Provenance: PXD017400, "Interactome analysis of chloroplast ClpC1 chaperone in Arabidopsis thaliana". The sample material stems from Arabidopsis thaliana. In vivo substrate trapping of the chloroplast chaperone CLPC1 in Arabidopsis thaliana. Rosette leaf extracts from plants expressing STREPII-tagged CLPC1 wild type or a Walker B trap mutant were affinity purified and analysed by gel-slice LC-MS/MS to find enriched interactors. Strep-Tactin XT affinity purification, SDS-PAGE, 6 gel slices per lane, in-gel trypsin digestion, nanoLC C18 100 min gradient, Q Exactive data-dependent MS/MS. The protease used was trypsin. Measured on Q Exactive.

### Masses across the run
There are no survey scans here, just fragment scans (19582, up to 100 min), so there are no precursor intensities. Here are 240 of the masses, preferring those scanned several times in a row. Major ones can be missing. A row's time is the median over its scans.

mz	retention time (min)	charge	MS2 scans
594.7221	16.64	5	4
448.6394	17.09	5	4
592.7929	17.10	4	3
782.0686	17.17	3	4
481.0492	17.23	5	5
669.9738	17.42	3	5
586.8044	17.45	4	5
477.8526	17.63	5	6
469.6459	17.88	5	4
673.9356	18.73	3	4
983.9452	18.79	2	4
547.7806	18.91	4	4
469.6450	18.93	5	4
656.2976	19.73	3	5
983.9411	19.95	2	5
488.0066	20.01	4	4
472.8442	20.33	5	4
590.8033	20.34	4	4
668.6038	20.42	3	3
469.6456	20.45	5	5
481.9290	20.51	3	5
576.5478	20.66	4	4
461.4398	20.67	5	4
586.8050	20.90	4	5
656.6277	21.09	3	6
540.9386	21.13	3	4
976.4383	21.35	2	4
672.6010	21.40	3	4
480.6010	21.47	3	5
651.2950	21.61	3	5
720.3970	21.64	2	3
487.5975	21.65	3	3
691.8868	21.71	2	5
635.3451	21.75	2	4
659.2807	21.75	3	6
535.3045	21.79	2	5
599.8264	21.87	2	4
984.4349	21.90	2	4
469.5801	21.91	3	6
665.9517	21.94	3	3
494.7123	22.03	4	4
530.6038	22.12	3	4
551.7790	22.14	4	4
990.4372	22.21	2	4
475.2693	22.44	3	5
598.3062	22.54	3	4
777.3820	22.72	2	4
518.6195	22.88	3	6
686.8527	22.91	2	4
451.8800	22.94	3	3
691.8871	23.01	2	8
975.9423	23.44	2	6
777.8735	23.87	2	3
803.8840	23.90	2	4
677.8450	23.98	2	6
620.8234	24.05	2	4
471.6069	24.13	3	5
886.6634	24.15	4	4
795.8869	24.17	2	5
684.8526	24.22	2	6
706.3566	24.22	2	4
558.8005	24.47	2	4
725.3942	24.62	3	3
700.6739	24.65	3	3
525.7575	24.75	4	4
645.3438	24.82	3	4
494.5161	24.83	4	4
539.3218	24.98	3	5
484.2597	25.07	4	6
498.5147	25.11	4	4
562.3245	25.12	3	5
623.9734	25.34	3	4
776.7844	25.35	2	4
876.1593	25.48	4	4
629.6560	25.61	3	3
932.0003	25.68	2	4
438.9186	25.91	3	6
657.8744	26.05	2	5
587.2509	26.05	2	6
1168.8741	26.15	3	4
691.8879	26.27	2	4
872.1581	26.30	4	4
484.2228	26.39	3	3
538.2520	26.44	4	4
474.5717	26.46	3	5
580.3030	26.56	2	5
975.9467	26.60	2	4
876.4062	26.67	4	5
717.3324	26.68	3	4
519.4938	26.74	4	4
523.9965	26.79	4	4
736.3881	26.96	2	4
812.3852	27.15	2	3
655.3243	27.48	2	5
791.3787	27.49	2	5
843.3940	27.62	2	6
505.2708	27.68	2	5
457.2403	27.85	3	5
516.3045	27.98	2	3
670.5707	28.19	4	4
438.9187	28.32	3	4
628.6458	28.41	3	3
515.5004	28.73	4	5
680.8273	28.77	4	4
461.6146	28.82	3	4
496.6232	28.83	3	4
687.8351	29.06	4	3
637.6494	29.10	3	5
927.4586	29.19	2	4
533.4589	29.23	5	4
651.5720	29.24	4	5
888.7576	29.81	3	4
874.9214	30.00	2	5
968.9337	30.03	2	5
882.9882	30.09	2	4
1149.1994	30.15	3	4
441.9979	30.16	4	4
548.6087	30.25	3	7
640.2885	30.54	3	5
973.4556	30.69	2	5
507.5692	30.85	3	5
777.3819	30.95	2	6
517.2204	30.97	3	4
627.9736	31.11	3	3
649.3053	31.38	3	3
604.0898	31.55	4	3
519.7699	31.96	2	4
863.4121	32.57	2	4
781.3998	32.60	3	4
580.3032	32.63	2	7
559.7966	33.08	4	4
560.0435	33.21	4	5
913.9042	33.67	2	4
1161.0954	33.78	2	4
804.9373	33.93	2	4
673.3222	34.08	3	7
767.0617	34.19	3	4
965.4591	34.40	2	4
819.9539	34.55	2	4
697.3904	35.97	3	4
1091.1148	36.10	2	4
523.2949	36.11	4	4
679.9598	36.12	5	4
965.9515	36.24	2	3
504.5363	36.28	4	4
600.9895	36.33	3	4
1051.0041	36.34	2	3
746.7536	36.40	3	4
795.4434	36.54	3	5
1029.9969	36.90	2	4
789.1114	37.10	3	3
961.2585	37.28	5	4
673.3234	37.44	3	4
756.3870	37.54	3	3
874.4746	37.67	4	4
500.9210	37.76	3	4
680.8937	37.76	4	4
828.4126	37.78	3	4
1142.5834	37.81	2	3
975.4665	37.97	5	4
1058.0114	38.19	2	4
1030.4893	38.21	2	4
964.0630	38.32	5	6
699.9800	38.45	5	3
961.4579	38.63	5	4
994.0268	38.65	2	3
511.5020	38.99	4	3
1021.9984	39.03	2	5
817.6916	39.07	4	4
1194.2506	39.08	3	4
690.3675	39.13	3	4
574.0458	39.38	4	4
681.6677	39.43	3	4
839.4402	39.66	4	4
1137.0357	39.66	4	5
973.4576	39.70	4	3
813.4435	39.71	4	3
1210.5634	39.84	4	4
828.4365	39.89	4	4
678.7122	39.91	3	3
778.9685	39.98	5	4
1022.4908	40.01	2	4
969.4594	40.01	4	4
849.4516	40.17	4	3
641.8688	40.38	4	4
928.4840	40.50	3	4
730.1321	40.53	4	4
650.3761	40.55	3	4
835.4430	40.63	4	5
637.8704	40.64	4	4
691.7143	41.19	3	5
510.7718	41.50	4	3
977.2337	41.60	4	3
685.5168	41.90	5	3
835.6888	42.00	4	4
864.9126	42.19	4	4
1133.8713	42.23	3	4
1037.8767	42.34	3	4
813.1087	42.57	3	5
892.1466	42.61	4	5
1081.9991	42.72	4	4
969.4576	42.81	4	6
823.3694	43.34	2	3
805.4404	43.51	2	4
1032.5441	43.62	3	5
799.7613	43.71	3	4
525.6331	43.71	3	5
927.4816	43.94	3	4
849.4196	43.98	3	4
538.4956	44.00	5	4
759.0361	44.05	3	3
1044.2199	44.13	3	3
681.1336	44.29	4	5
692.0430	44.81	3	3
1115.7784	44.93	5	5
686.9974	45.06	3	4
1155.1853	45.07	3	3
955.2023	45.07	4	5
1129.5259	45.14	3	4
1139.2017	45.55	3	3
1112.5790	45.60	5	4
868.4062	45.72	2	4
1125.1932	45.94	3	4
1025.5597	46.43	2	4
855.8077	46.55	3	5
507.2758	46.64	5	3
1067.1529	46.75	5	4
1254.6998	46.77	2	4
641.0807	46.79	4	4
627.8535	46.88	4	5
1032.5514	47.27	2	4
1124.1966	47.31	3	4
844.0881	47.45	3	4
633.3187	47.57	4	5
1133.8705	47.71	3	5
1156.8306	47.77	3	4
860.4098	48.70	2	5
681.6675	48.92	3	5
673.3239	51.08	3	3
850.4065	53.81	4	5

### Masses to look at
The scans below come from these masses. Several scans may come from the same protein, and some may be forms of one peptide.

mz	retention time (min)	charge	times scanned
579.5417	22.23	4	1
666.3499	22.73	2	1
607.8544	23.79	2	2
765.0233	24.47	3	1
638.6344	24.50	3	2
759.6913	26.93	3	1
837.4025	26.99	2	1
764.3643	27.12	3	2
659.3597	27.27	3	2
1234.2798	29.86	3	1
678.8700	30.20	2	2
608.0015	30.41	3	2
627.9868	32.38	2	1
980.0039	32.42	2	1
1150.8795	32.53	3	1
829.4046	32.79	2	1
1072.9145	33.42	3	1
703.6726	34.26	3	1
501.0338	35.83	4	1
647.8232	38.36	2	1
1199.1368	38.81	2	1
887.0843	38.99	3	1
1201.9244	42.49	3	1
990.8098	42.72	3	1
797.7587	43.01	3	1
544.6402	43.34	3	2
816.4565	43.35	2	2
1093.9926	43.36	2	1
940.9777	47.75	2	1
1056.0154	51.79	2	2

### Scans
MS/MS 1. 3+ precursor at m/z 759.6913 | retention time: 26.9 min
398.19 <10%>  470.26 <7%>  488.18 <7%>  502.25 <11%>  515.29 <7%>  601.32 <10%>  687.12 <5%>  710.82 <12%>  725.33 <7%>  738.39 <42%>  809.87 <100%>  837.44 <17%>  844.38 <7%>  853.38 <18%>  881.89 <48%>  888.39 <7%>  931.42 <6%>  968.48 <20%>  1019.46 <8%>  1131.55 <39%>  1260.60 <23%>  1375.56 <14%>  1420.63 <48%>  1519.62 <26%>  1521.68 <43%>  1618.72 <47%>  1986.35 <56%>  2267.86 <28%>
Peak assignments: 488.18 (internal PTC(+57.02)E); 502.25 (y4); 515.29 (b5); 601.32 (y5); 710.82 (y11++); 738.39 (y6); 809.87 (y13++); 837.44 (y7); 844.38 (y14-H2O++); 853.38 (y14++); 881.89 (y15++); 931.42 (y16++); 968.48 (y8); 1131.55 (y9); 1260.60 (y10); 1420.63 (y11); 1521.68 (y12); 1618.72 (y13)
Proposed peptide: TVTNVGSPTC(+57.02)EYMVHVEEPK, probability 99%
Source protein: Subtilisin-like protease SBT1.1 (SBTI1.1, Q84WS0)

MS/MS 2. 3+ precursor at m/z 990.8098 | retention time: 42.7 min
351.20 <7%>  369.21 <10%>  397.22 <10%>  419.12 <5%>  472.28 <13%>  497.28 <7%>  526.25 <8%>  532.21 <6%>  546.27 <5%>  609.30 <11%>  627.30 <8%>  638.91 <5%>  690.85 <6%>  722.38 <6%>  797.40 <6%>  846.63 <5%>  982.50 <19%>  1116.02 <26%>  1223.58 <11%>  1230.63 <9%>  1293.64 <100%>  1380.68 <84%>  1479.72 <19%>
Peak assignments: 497.28 (y4); 526.25 (b5); 609.30 (b6-H2O); 627.30 (b6); 690.85 (y12++); 722.38 (b7-H2O); 797.40 (b8); 982.50 (y8); 1116.02 (y19++); 1293.64 (y11); 1380.68 (y12)
Proposed peptide: (-17.03)-QATLETLGYLC(+57.02)EEVSPDVVEQEHVNK, probability 90%
Source protein: Importin subunit beta-1 (KPNB1, Q9FJD4)

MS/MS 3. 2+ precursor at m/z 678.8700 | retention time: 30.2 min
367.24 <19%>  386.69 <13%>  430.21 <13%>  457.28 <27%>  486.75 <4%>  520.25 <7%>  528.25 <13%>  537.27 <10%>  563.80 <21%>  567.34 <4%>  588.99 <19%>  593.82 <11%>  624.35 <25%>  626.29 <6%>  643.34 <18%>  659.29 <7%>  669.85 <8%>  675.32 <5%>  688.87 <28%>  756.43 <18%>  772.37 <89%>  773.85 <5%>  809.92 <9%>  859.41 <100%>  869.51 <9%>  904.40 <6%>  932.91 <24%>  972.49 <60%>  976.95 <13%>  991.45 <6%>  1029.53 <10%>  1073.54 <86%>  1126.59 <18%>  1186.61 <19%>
Peak assignments: 367.24 (b4-H2O); 386.69 (y6++); 486.75 (y8++); 528.25 (y4); 537.27 (y9++); 593.82 (y10++); 675.32 (y5); 772.37 (y6); 859.41 (y7); 972.49 (y8); 1073.54 (y9); 1186.61 (y10)
Proposed peptide: GLLTLSPFHSER, probability 99%
Source protein: 26S proteasome non-ATPase regulatory subunit 2 homolog A (RPN1A, Q9SIV2)

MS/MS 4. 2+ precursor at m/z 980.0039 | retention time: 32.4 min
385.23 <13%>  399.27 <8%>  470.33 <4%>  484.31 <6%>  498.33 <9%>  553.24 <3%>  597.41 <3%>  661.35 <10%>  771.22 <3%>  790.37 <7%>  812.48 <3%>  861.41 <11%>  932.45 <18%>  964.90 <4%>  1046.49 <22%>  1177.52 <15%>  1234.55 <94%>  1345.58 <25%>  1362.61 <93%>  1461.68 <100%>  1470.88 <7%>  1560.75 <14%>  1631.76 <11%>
Peak assignments: 498.33 (b5); 790.37 (y7); 861.41 (y8); 932.45 (y9); 1046.49 (y10); 1177.52 (y11); 1234.55 (y12); 1345.58 (y13-NH3); 1362.61 (y13); 1461.68 (y14); 1560.75 (y15)
Proposed peptide: ILTAVVQGMNAAEGNTDVR, probability 99%
Source protein: Importin subunit beta-1 (KPNB1, Q9FJD4)

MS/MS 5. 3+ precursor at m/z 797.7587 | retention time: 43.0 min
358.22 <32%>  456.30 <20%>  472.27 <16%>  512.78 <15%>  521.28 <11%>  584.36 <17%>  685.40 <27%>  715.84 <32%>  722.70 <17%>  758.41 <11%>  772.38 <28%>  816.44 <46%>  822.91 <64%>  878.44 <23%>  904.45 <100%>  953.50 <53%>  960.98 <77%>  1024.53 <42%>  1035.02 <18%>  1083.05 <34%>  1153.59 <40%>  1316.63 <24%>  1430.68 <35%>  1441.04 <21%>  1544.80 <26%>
Peak assignments: 456.30 (y4); 512.78 (y10++); 584.36 (y6); 685.40 (y7); 715.84 (y13++); 772.38 (y14++); 816.44 (y8); 822.91 (y15++); 904.45 (b15++); 953.50 (y9); 960.98 (y17++); 1024.53 (y10); 1083.05 (y19++); 1153.59 (y11); 1316.63 (y12); 1430.68 (y13)
Proposed peptide: ILPFLYTLNYEAHMTGAPIAR, probability 99%
Source protein: Alpha-xylosidase 1 (XYL1, Q9S7Y7)

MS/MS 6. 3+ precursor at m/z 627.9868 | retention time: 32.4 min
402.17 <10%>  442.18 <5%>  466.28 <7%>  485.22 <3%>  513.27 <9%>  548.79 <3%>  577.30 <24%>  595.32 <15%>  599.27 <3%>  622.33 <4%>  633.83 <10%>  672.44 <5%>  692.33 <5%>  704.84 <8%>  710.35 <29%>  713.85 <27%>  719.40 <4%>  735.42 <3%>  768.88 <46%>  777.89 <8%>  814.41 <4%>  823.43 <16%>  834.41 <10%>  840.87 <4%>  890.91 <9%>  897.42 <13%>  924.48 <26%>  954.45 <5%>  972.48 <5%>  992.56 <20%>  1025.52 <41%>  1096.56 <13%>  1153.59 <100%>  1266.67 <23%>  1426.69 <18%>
Peak assignments: 466.28 (y3); 513.27 (y8++); 548.79 (y9++); 577.30 (y10++); 595.32 (y4); 599.27 (b5-NH3); 633.83 (y11++); 692.33 (y5-H2O); 710.35 (y5); 713.85 (y12++); 823.43 (y6); 924.48 (y7); 1025.52 (y8); 1096.56 (y9); 1153.59 (y10); 1266.67 (y11); 1426.69 (y12)
Proposed peptide: GELRC(+57.02)IGATTLDEYRK, probability 99%
Source protein: Chaperone protein ClpB3, chloroplastic (CLPB3, Q9LF37)

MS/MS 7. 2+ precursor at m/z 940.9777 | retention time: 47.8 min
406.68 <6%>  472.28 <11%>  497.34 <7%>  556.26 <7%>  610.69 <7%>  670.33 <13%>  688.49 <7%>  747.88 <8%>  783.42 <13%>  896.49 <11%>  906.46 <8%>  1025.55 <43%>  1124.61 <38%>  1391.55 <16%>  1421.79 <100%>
Peak assignments: 670.33 (y5); 783.42 (y6); 896.49 (y7); 1025.55 (y8); 1124.61 (y9); 1421.79 (y12)
Proposed peptide: TDQDPSLVELLFQYGR, probability 90%
Source protein: Alpha-L-fucosidase 2 (FUC95A, Q8L7W8)

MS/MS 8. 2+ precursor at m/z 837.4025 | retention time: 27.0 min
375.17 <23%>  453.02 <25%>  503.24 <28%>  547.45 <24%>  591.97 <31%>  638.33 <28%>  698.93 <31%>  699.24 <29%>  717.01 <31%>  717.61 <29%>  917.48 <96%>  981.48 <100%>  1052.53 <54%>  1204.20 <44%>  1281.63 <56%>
Peak assignments: 375.17 (b4-H2O); 638.33 (y6); 917.48 (y9-CH4SO); 981.48 (y9); 1052.53 (y10); 1281.63 (y13)
Proposed peptide: GTAYGATAPM(+15.99)VAAFSSR, probability 90%
Source protein: Subtilisin-like protease SBT1.1 (SBTI1.1, Q84WS0)

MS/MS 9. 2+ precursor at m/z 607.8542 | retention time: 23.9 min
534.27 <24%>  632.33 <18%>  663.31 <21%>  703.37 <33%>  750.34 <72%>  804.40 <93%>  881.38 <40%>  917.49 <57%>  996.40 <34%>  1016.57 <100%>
Peak assignments: 632.33 (y5); 703.37 (y6); 804.40 (y7); 917.49 (y8); 1016.57 (y9)
Proposed peptide: VVVLTAEEVQK, probability 99%
Source protein: Patellin-1 (PATL1, Q56WK6)

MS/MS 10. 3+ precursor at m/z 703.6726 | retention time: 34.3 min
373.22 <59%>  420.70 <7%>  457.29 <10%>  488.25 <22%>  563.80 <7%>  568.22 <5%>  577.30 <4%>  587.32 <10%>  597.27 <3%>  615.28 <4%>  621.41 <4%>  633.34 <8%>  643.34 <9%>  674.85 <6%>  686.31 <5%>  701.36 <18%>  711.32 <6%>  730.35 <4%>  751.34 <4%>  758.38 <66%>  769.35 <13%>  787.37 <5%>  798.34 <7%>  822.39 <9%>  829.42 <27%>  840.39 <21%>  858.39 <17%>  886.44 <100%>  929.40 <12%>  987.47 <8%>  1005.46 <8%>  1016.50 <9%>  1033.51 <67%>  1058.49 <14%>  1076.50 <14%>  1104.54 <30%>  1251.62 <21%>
Peak assignments: 373.22 (y3); 488.25 (y4); 587.32 (y5); 597.27 (b8-H2O); 615.28 (b8); 686.31 (b9); 701.36 (y6); 758.38 (y7); 769.35 (b10-H2O); 787.37 (b10); 829.42 (y8); 840.39 (b11-H2O); 858.39 (b11); 886.44 (y9); 987.47 (b12-H2O); 1005.46 (b12); 1016.50 (y10-NH3); 1033.51 (y10); 1058.49 (b13-H2O); 1076.50 (b13); 1104.54 (y11); 1251.62 (y12)
Proposed peptide: GAAGAESAATAFAFGAGNVDPTR, probability 99%
Source protein: Subtilisin-like protease SBT1.1 (SBTI1.1, Q84WS0)

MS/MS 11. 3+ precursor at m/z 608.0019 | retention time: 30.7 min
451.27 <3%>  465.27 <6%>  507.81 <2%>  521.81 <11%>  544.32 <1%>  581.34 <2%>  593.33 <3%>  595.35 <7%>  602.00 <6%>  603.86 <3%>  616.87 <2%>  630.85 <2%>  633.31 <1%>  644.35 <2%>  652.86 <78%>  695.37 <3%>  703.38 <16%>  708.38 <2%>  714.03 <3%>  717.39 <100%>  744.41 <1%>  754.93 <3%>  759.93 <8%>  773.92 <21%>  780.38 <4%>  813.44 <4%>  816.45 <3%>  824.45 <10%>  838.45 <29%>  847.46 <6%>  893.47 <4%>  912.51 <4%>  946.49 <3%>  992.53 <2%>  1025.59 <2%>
Peak assignments: 465.27 (b7++); 521.81 (b8++); 595.35 (b9++); 602.00 (parent-H2O+++); 633.31 (y5); 644.35 (b10-NH3++); 652.86 (b10++); 708.38 (b11-H2O++); 717.39 (b5); 773.92 (b12++); 780.38 (y6); 816.45 (b6); 838.45 (b13++); 893.47 (y7); 912.51 (b7-NH3); 1025.59 (b8-NH3)
Proposed peptide: (+57.02)-RRPYSVILFDEIEK, probability 40%
Source protein: Chaperone protein ClpB3, chloroplastic (CLPB3, Q9LF37), if the peptide is right

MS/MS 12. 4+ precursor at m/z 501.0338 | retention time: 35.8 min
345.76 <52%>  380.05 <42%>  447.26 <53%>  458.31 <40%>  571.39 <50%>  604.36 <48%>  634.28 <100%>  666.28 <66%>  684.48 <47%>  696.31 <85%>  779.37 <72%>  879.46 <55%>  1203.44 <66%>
Peak assignments: 458.31 (y4); 571.39 (y5); 684.48 (y6)
Proposed peptide: DRRMKPSLMDSLLGLLR, probability 60%
Source protein: Protein C2-DOMAIN ABA-RELATED 5 (CAR5, Q9LP65), if the peptide is right

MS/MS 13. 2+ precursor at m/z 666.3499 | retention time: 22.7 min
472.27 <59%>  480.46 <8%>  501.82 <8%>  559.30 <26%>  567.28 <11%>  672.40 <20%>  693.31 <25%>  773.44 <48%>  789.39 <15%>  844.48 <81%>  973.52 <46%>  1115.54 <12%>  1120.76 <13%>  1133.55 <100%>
Peak assignments: 472.27 (y4); 559.30 (y5); 567.28 (y10++); 672.40 (y6); 773.44 (y7); 844.48 (y8); 973.52 (y9); 1115.54 (y10-H2O); 1133.55 (y10)
Proposed peptide: VVC(+57.02)EATLSPEVK, probability 99%
Source protein: Importin subunit beta-1 (KPNB1, Q9FJD4)

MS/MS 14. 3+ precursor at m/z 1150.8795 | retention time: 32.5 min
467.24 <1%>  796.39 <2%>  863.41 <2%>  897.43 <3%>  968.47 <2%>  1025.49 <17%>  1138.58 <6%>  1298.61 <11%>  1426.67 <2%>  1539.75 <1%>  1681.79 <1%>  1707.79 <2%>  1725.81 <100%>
Peak assignments: 863.41 (b17++); 1539.75 (b15); 1707.79 (b17-H2O); 1725.81 (b17)
Proposed peptide: (+42.01)-MTSNLGADHLVSGLTGEMTM(+15.99)QVARDNAMKDAK, probability 20%; (+42.01)-MTSNLGADHLVSGLTGEMTMQVARDNAM(+15.99)KDAK, probability 20%; (+42.01)-MTSNLGADHLVSGLTGEM(+15.99)TMQVARDNAMKDAK, probability 15%
Source protein: Clp R domain-containing protein (AN1_LOCUS18113, A0A654FP88), if the peptide is right

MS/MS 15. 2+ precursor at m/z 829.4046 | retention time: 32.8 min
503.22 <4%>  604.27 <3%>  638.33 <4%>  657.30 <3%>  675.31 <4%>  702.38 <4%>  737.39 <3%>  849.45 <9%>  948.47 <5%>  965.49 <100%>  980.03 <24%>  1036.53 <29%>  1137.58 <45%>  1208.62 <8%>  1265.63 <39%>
Relative to scan 8, this peptide measures about 16.00 Da lighter. Recurring here: that scan's y6. Moved by the same mass: scan 8's y9 to 965.49, y10 to 1036.53, y13 to 1265.63.
Peak assignments: 503.22 (b6-H2O); 604.27 (b7-H2O); 638.33 (y6); 675.31 (b8-H2O); 737.39 (y7); 948.47 (y9-NH3); 965.49 (y9); 1036.53 (y10); 1137.58 (y11); 1208.62 (y12); 1265.63 (y13)
Proposed peptide: GTAYGATAPMVAAFSSR, probability 90%
Source protein: Subtilisin-like protease SBT1.1 (SBTI1.1, Q84WS0)

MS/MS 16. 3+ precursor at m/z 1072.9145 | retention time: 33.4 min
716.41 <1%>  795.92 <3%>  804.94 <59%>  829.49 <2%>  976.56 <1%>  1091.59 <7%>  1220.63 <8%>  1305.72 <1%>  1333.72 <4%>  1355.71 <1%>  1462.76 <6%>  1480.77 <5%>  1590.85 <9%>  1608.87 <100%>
Peak assignments: 795.92 (b16-H2O++); 804.94 (b16++); 1590.85 (b16-H2O); 1608.87 (b16)
Proposed peptide: GNPINGDKLIALMSAIVLKEHPGSTVVTDAR, probability 40%; TEVLYFDNFSPSPVPHLALSALKKIDWK selected as M+1, probability 5%
Source protein: phosphoglucomutase (alpha-D-glucose-1,6-bisphosphate-dependent) (AT9943_LOCUS5174, A0A7G2E3S3), if the peptide is right

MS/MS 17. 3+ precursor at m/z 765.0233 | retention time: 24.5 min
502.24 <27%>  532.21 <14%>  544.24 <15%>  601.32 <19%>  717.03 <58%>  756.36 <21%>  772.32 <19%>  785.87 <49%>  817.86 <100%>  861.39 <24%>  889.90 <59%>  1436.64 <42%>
Against scan 1, the neutral mass is about 16.00 Da heavier. Recurring here: that scan's y4 and y5. Shifted by that mass, divided by the ion's charge: that scan's y11 to 1436.64, y13++ to 817.86, y14++ to 861.39, y15++ to 889.90.
Peak assignments: 502.24 (y4); 601.32 (y5); 785.87 (y13-CH4SO++); 817.86 (y13++); 861.39 (y14++); 889.90 (y15++); 1436.64 (y11)
Proposed peptide: TVTNVGSPTC(+57.02)EYM(+15.99)VHVEEPK, probability 90%
Source protein: Subtilisin-like protease SBT1.1 (SBTI1.1, Q84WS0)

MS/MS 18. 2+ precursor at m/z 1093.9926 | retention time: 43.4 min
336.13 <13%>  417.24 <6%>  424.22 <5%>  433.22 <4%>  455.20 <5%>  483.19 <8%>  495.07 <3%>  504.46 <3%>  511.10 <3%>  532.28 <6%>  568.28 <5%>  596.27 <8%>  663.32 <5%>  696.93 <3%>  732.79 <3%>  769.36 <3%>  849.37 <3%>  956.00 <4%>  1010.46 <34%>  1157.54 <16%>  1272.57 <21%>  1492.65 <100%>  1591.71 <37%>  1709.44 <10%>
Peak assignments: 417.24 (y4); 424.22 (internal YFL); 455.20 (a4); 483.19 (b4); 532.28 (y5); 568.28 (a5); 596.27 (b5); 663.32 (y6); 1010.46 (y9); 1157.54 (y10); 1272.57 (y11); 1492.65 (y13); 1591.71 (y14)
Proposed peptide: GDYFLVGYDFPSYMDAQAK, probability 99%
Source protein: Alpha-glucan phosphorylase 2, cytosolic (PHS2, Q9SD76)

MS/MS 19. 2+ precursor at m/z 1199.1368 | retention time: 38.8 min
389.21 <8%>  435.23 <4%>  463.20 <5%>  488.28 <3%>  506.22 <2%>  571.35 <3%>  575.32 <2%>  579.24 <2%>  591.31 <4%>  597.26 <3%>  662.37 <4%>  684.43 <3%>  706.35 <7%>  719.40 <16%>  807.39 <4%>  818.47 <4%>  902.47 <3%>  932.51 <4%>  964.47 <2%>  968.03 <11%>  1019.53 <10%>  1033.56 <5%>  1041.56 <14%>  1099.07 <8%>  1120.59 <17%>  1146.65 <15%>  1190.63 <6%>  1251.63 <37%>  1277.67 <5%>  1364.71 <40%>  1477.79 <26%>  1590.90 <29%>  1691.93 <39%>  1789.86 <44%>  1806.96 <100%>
Peak assignments: 591.31 (b5); 662.37 (y6); 719.40 (y7); 818.47 (y8); 932.51 (y9); 1019.53 (y10); 1120.59 (y11); 1251.63 (y12); 1364.71 (y13); 1477.79 (y14); 1590.90 (y15); 1691.93 (y16)
Proposed peptide: TVDFKNTLLIMTSNVGSSVIEK selected as M+1, probability 90%
Source protein: Chaperone protein ClpC1, chloroplastic (CLPC1, Q9FI56) (or a close relative)

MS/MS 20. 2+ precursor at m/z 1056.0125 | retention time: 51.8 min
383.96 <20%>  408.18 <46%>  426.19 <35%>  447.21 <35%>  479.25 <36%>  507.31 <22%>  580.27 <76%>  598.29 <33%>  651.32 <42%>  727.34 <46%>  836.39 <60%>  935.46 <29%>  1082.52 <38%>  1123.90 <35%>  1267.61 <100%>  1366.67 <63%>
Peak assignments: 408.18 (b4-H2O); 426.19 (b4); 447.21 (y4); 580.27 (b6-H2O); 598.29 (b6); 651.32 (y6); 727.34 (b7-H2O); 836.39 (y8); 935.46 (y9); 1082.52 (y10); 1267.61 (y12); 1366.67 (y13)
Proposed peptide: (-17.03)-QNLSATFVNAFVNAGFGQDK, probability 90%
Source protein: 26S proteasome non-ATPase regulatory subunit 2 homolog B (RPN1B, Q6XJG8)

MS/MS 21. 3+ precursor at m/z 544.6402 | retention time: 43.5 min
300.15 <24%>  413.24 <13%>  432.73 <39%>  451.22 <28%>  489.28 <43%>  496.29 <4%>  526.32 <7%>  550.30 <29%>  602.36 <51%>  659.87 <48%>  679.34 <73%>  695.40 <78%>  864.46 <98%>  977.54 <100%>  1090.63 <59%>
Peak assignments: 413.24 (internal IGEL); 489.28 (y9++); 602.36 (y11++); 695.40 (y13++); 977.54 (y9); 1090.63 (y10)
Proposed peptide: EIGELIAKAM(+15.99)EKVGK, probability 90%
Source protein: Chaperonin CPN60, mitochondrial (CPN60, P29197)

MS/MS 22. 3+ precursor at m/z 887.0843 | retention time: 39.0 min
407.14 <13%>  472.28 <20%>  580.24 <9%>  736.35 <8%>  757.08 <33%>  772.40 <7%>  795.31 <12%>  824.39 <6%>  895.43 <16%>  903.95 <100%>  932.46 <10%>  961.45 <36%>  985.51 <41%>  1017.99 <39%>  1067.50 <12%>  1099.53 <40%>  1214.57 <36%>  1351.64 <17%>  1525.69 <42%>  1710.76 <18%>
Peak assignments: 736.35 (y6); 895.43 (y16-NH3++); 903.95 (y16++); 961.45 (y17++); 1017.99 (y18++); 1067.50 (y9); 1099.53 (y19++); 1214.57 (y10); 1351.64 (y11); 1525.69 (y13)
Proposed peptide: AFNEYLDPLASSHFTTEGEVEFR, probability 90%
Source protein: Heat shock protein 90-6, mitochondrial (HSP90-6, F4JFN3)

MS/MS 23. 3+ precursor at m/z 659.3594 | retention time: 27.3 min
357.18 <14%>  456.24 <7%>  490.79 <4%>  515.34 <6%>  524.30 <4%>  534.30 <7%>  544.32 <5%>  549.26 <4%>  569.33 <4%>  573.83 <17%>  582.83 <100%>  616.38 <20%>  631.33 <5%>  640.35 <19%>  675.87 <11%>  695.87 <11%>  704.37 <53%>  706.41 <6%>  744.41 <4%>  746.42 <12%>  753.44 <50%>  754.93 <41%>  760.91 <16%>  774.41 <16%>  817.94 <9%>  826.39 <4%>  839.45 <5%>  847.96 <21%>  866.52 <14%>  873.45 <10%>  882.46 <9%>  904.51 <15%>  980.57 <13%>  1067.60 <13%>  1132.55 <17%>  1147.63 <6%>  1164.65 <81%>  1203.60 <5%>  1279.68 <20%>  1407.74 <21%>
Peak assignments: 456.24 (b4); 490.79 (y8++); 534.30 (y9++); 569.33 (b5); 573.83 (y10-H2O++); 582.83 (y10++); 616.38 (y5); 631.33 (y11-H2O++); 640.35 (y11++); 675.87 (y12++); 695.87 (y13-NH3++); 704.37 (y13++); 753.44 (y6); 760.91 (y14++); 817.94 (y15++); 866.52 (y7); 873.45 (y16-H2O++); 882.46 (y16++); 980.57 (y8); 1067.60 (y9); 1147.63 (y10-NH3); 1164.65 (y10); 1279.68 (y11); 1407.74 (y13)
Proposed peptide: VLENLGADPSNIHTQVIR, probability 75%

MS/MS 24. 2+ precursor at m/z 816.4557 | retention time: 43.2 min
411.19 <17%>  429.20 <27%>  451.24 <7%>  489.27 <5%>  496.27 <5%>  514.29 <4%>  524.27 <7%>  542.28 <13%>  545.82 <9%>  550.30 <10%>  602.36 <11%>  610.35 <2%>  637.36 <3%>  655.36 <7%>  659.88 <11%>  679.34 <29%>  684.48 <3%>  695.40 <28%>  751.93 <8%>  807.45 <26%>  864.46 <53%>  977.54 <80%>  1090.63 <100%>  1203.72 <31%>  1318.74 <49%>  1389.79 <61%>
The same neutral mass as scan 21, in a different charge state and at about the same time. Shared peaks include that scan's y9, y9++, y10, y11++ and y13++.
Peak assignments: 411.19 (b4-H2O); 429.20 (b4); 489.27 (y9++); 514.29 (a5); 524.27 (b5-H2O); 542.28 (b5); 545.82 (y10++); 602.36 (y11++); 637.36 (b6-H2O); 655.36 (b6); 695.40 (y13++); 751.93 (y14++); 807.45 (parent-H2O++); 977.54 (y9); 1090.63 (y10); 1203.72 (y11); 1389.79 (y13)
Proposed peptide: EIGELIAKAM(+15.99)EKVGK, probability 90%
Source protein: Chaperonin CPN60, mitochondrial (CPN60, P29197)

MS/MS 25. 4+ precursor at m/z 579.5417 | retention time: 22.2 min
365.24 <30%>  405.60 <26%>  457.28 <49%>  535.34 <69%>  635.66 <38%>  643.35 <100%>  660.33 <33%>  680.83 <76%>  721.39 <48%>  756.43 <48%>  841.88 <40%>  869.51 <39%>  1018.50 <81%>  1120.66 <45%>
Peak assignments: 535.34 (b5); 660.33 (y11++); 721.39 (y6); 1018.50 (y8)
Proposed peptide: KHVAVVC(+57.02)DSSTIC(+57.02)HNTFLAR, probability 60%
Source protein: Helicase ATP-binding domain-containing protein (C24_LOCUS23628, A0A5S9YAS0), if the peptide is right

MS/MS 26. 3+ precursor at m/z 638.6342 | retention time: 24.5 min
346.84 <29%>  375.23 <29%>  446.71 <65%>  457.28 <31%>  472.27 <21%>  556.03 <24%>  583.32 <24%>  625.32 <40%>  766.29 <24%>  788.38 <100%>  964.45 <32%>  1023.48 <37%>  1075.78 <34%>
Peak assignments: 375.23 (y3); 446.71 (b9++); 625.32 (y5); 788.38 (y6)
Proposed peptide: SASPHHGFAAYYSYVEK, probability 90%
Source protein: Magnesium-chelatase subunit ChlH, chloroplastic (CHLH, Q9FNB0)

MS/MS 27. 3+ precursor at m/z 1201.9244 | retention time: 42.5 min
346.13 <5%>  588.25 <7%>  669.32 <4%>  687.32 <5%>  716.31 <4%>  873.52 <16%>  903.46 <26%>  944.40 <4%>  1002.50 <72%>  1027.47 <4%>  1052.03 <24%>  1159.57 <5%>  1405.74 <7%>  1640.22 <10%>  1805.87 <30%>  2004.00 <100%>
Peak assignments: 346.13 (b3); 588.25 (b5); 669.32 (b6-H2O); 687.32 (b6); 873.52 (y7); 903.46 (y16++); 1002.50 (y18++); 1027.47 (b9-H2O); 1052.03 (y19++); 1805.87 (y16); 2004.00 (y18)
Proposed peptide: DTELEVTQEELDVVPTPDESSDSSKPIEFLVR, probability 60%
Source protein: Helicase ATP-binding domain-containing protein (C24_LOCUS23628, A0A5S9YAS0), if the peptide is right

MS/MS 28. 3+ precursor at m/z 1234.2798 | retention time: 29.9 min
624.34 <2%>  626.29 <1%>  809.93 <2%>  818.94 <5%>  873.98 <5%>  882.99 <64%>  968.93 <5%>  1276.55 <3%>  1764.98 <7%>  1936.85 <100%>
Peak assignments: 873.98 (y15-H2O++); 882.99 (y15++); 968.93 (b16++); 1764.98 (y15); 1936.85 (b16)
Proposed peptide: EEYTPM(+15.99)SDHM(+15.99)SILQEITGESLIENRLVRSYK, probability 45%; QTANNNTFPFLSLNMAMLSTASVSGSVDLPRGTMK, probability 20%
Source protein: Subtilisin-like protease SBT4.4 (SBT4.4, Q9FGU3), if the peptide is right

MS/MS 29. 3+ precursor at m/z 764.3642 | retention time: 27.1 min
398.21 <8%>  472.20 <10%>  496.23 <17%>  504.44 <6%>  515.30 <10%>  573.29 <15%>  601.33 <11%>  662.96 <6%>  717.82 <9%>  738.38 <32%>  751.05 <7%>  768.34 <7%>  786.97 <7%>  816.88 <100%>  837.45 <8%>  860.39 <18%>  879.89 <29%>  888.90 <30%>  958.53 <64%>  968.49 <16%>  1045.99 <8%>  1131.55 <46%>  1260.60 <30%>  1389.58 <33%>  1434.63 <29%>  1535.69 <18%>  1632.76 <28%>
Compared with scan 1, the neutral mass is about 14.02 Da heavier. The peaks in common include scan 1's y5, y6, y7, y8, y9 and y10. Shifted by that mass, divided by the ion's charge: that scan's y11 to 1434.63, y11++ to 717.82, y12 to 1535.69, y13 to 1632.76, y13++ to 816.88.
Peak assignments: 398.21 (b4-H2O); 601.33 (y5); 717.82 (y11++); 738.38 (y6); 768.34 (y12++); 816.88 (y13++); 837.45 (y7); 860.39 (y14++); 879.89 (y15-H2O++); 888.90 (y15++); 968.49 (y8); 1045.99 (y18++); 1131.55 (y9); 1260.60 (y10); 1434.63 (y11); 1535.69 (y12); 1632.76 (y13)
Proposed peptide: TVTNVGSPTC(+71.04)EYMVHVEEPK, probability 90%
Source protein: Subtilisin-like protease SBT1.1 (SBTI1.1, Q84WS0)

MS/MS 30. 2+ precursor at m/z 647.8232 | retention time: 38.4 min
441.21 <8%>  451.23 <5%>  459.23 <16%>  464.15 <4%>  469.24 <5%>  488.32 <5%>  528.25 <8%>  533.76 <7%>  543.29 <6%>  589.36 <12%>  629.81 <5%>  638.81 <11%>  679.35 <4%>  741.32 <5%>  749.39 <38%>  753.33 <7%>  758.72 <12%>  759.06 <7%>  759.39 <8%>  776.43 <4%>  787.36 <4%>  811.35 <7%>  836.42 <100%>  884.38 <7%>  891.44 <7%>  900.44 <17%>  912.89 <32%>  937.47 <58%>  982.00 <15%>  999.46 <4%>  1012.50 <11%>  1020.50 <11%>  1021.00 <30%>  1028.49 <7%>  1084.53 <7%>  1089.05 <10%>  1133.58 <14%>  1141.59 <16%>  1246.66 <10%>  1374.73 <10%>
Peak assignments: 441.21 (b4-H2O); 459.23 (b4); 469.24 (y8++); 528.25 (b5-H2O); 533.76 (y9-H2O++); 589.36 (y5); 638.81 (parent-H2O++); 749.39 (y6); 836.42 (y7); 937.47 (y8); 1084.53 (y9)
Proposed peptide: (-17.03)-QVFTSC(+57.02)TDLLK, probability 99%
Source protein: 26S proteasome non-ATPase regulatory subunit 2 homolog A (RPN1A, Q9SIV2)

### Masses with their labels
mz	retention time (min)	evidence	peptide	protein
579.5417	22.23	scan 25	KHVAVVC(+57.02)DSSTIC(+57.02)HNTFLAR (uncertain)	Helicase ATP-binding domain-containing protein (A0A5S9YAS0), if the peptide is right
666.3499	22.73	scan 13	VVC(+57.02)EATLSPEVK	KPNB1
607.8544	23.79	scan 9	VVVLTAEEVQK	PATL1
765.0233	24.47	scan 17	TVTNVGSPTC(+57.02)EYM(+15.99)VHVEEPK	SBTI1.1
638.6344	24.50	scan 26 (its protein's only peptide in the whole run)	SASPHHGFAAYYSYVEK	CHLH (rests on one peptide)
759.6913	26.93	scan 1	TVTNVGSPTC(+57.02)EYMVHVEEPK	SBTI1.1
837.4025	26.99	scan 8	GTAYGATAPM(+15.99)VAAFSSR	SBTI1.1
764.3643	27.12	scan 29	TVTNVGSPTC(+71.04)EYMVHVEEPK	SBTI1.1
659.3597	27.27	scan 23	VLENLGADPSNIHTQVIR (uncertain)	-
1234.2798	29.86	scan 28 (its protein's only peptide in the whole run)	EEYTPM(+15.99)SDHM(+15.99)SILQEITGESLIENRLVRSYK (only a guess)	SBT4.4, if the peptide is right (rests on one peptide)
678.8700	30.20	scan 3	GLLTLSPFHSER	RPN1A
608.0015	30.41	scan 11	(+57.02)-RRPYSVILFDEIEK (only a guess)	CLPB3, if the peptide is right
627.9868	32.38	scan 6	GELRC(+57.02)IGATTLDEYRK	CLPB3
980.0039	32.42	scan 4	ILTAVVQGMNAAEGNTDVR	KPNB1
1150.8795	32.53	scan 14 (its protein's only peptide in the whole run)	(+42.01)-MTSNLGADHLVSGLTGEMTM(+15.99)QVARDNAMKDAK (only a guess)	Clp R domain-containing protein (A0A654FP88), if the peptide is right (rests on one peptide)
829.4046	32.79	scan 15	GTAYGATAPMVAAFSSR	SBTI1.1
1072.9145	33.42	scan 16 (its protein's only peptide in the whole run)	GNPINGDKLIALMSAIVLKEHPGSTVVTDAR (only a guess)	phosphoglucomutase (alpha-D-glucose-1,6-bisphosphate-dependent) (A0A7G2E3S3), if the peptide is right (rests on one peptide)
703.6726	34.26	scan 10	GAAGAESAATAFAFGAGNVDPTR	SBTI1.1
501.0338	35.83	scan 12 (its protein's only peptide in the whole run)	DRRMKPSLMDSLLGLLR (uncertain)	CAR5, if the peptide is right (rests on one peptide)
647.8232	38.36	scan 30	(-17.03)-QVFTSC(+57.02)TDLLK	RPN1A
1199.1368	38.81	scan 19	TVDFKNTLLIMTSNVGSSVIEK selected as M+1	CLPC1 (or a close relative)
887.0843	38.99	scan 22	AFNEYLDPLASSHFTTEGEVEFR	HSP90-6
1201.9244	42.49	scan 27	DTELEVTQEELDVVPTPDESSDSSKPIEFLVR (uncertain)	Helicase ATP-binding domain-containing protein (A0A5S9YAS0), if the peptide is right
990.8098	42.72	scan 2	(-17.03)-QATLETLGYLC(+57.02)EEVSPDVVEQEHVNK	KPNB1
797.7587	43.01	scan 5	ILPFLYTLNYEAHMTGAPIAR	XYL1
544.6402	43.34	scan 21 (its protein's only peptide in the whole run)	EIGELIAKAM(+15.99)EKVGK	CPN60 (rests on one peptide)
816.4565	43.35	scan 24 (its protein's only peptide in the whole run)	EIGELIAKAM(+15.99)EKVGK	CPN60 (rests on one peptide)
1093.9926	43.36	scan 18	GDYFLVGYDFPSYMDAQAK	PHS2
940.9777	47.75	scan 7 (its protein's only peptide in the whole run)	TDQDPSLVELLFQYGR	FUC95A (rests on one peptide)
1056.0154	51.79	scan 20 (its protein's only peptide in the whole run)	(-17.03)-QNLSATFVNAFVNAGFGQDK	RPN1B (rests on one peptide)

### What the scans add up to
- Scans 1, 8, 10, 15, 17 and 29: 3 peptides of Subtilisin-like protease SBT1.1 (SBTI1.1, Q84WS0). These scans cover residues 486-502, 599-621 and 695-714 of its 774 residues.
- Scans 2, 4 and 13: 3 peptides of Importin subunit beta-1 (KPNB1, Q9FJD4). These scans cover residues 149-193 and 223-234 of its 870 residues.
- Scans 3 and 30: 2 peptides of 26S proteasome non-ATPase regulatory subunit 2 homolog A (RPN1A, Q9SIV2). These scans cover residues 275-285 and 756-767 of its 891 residues.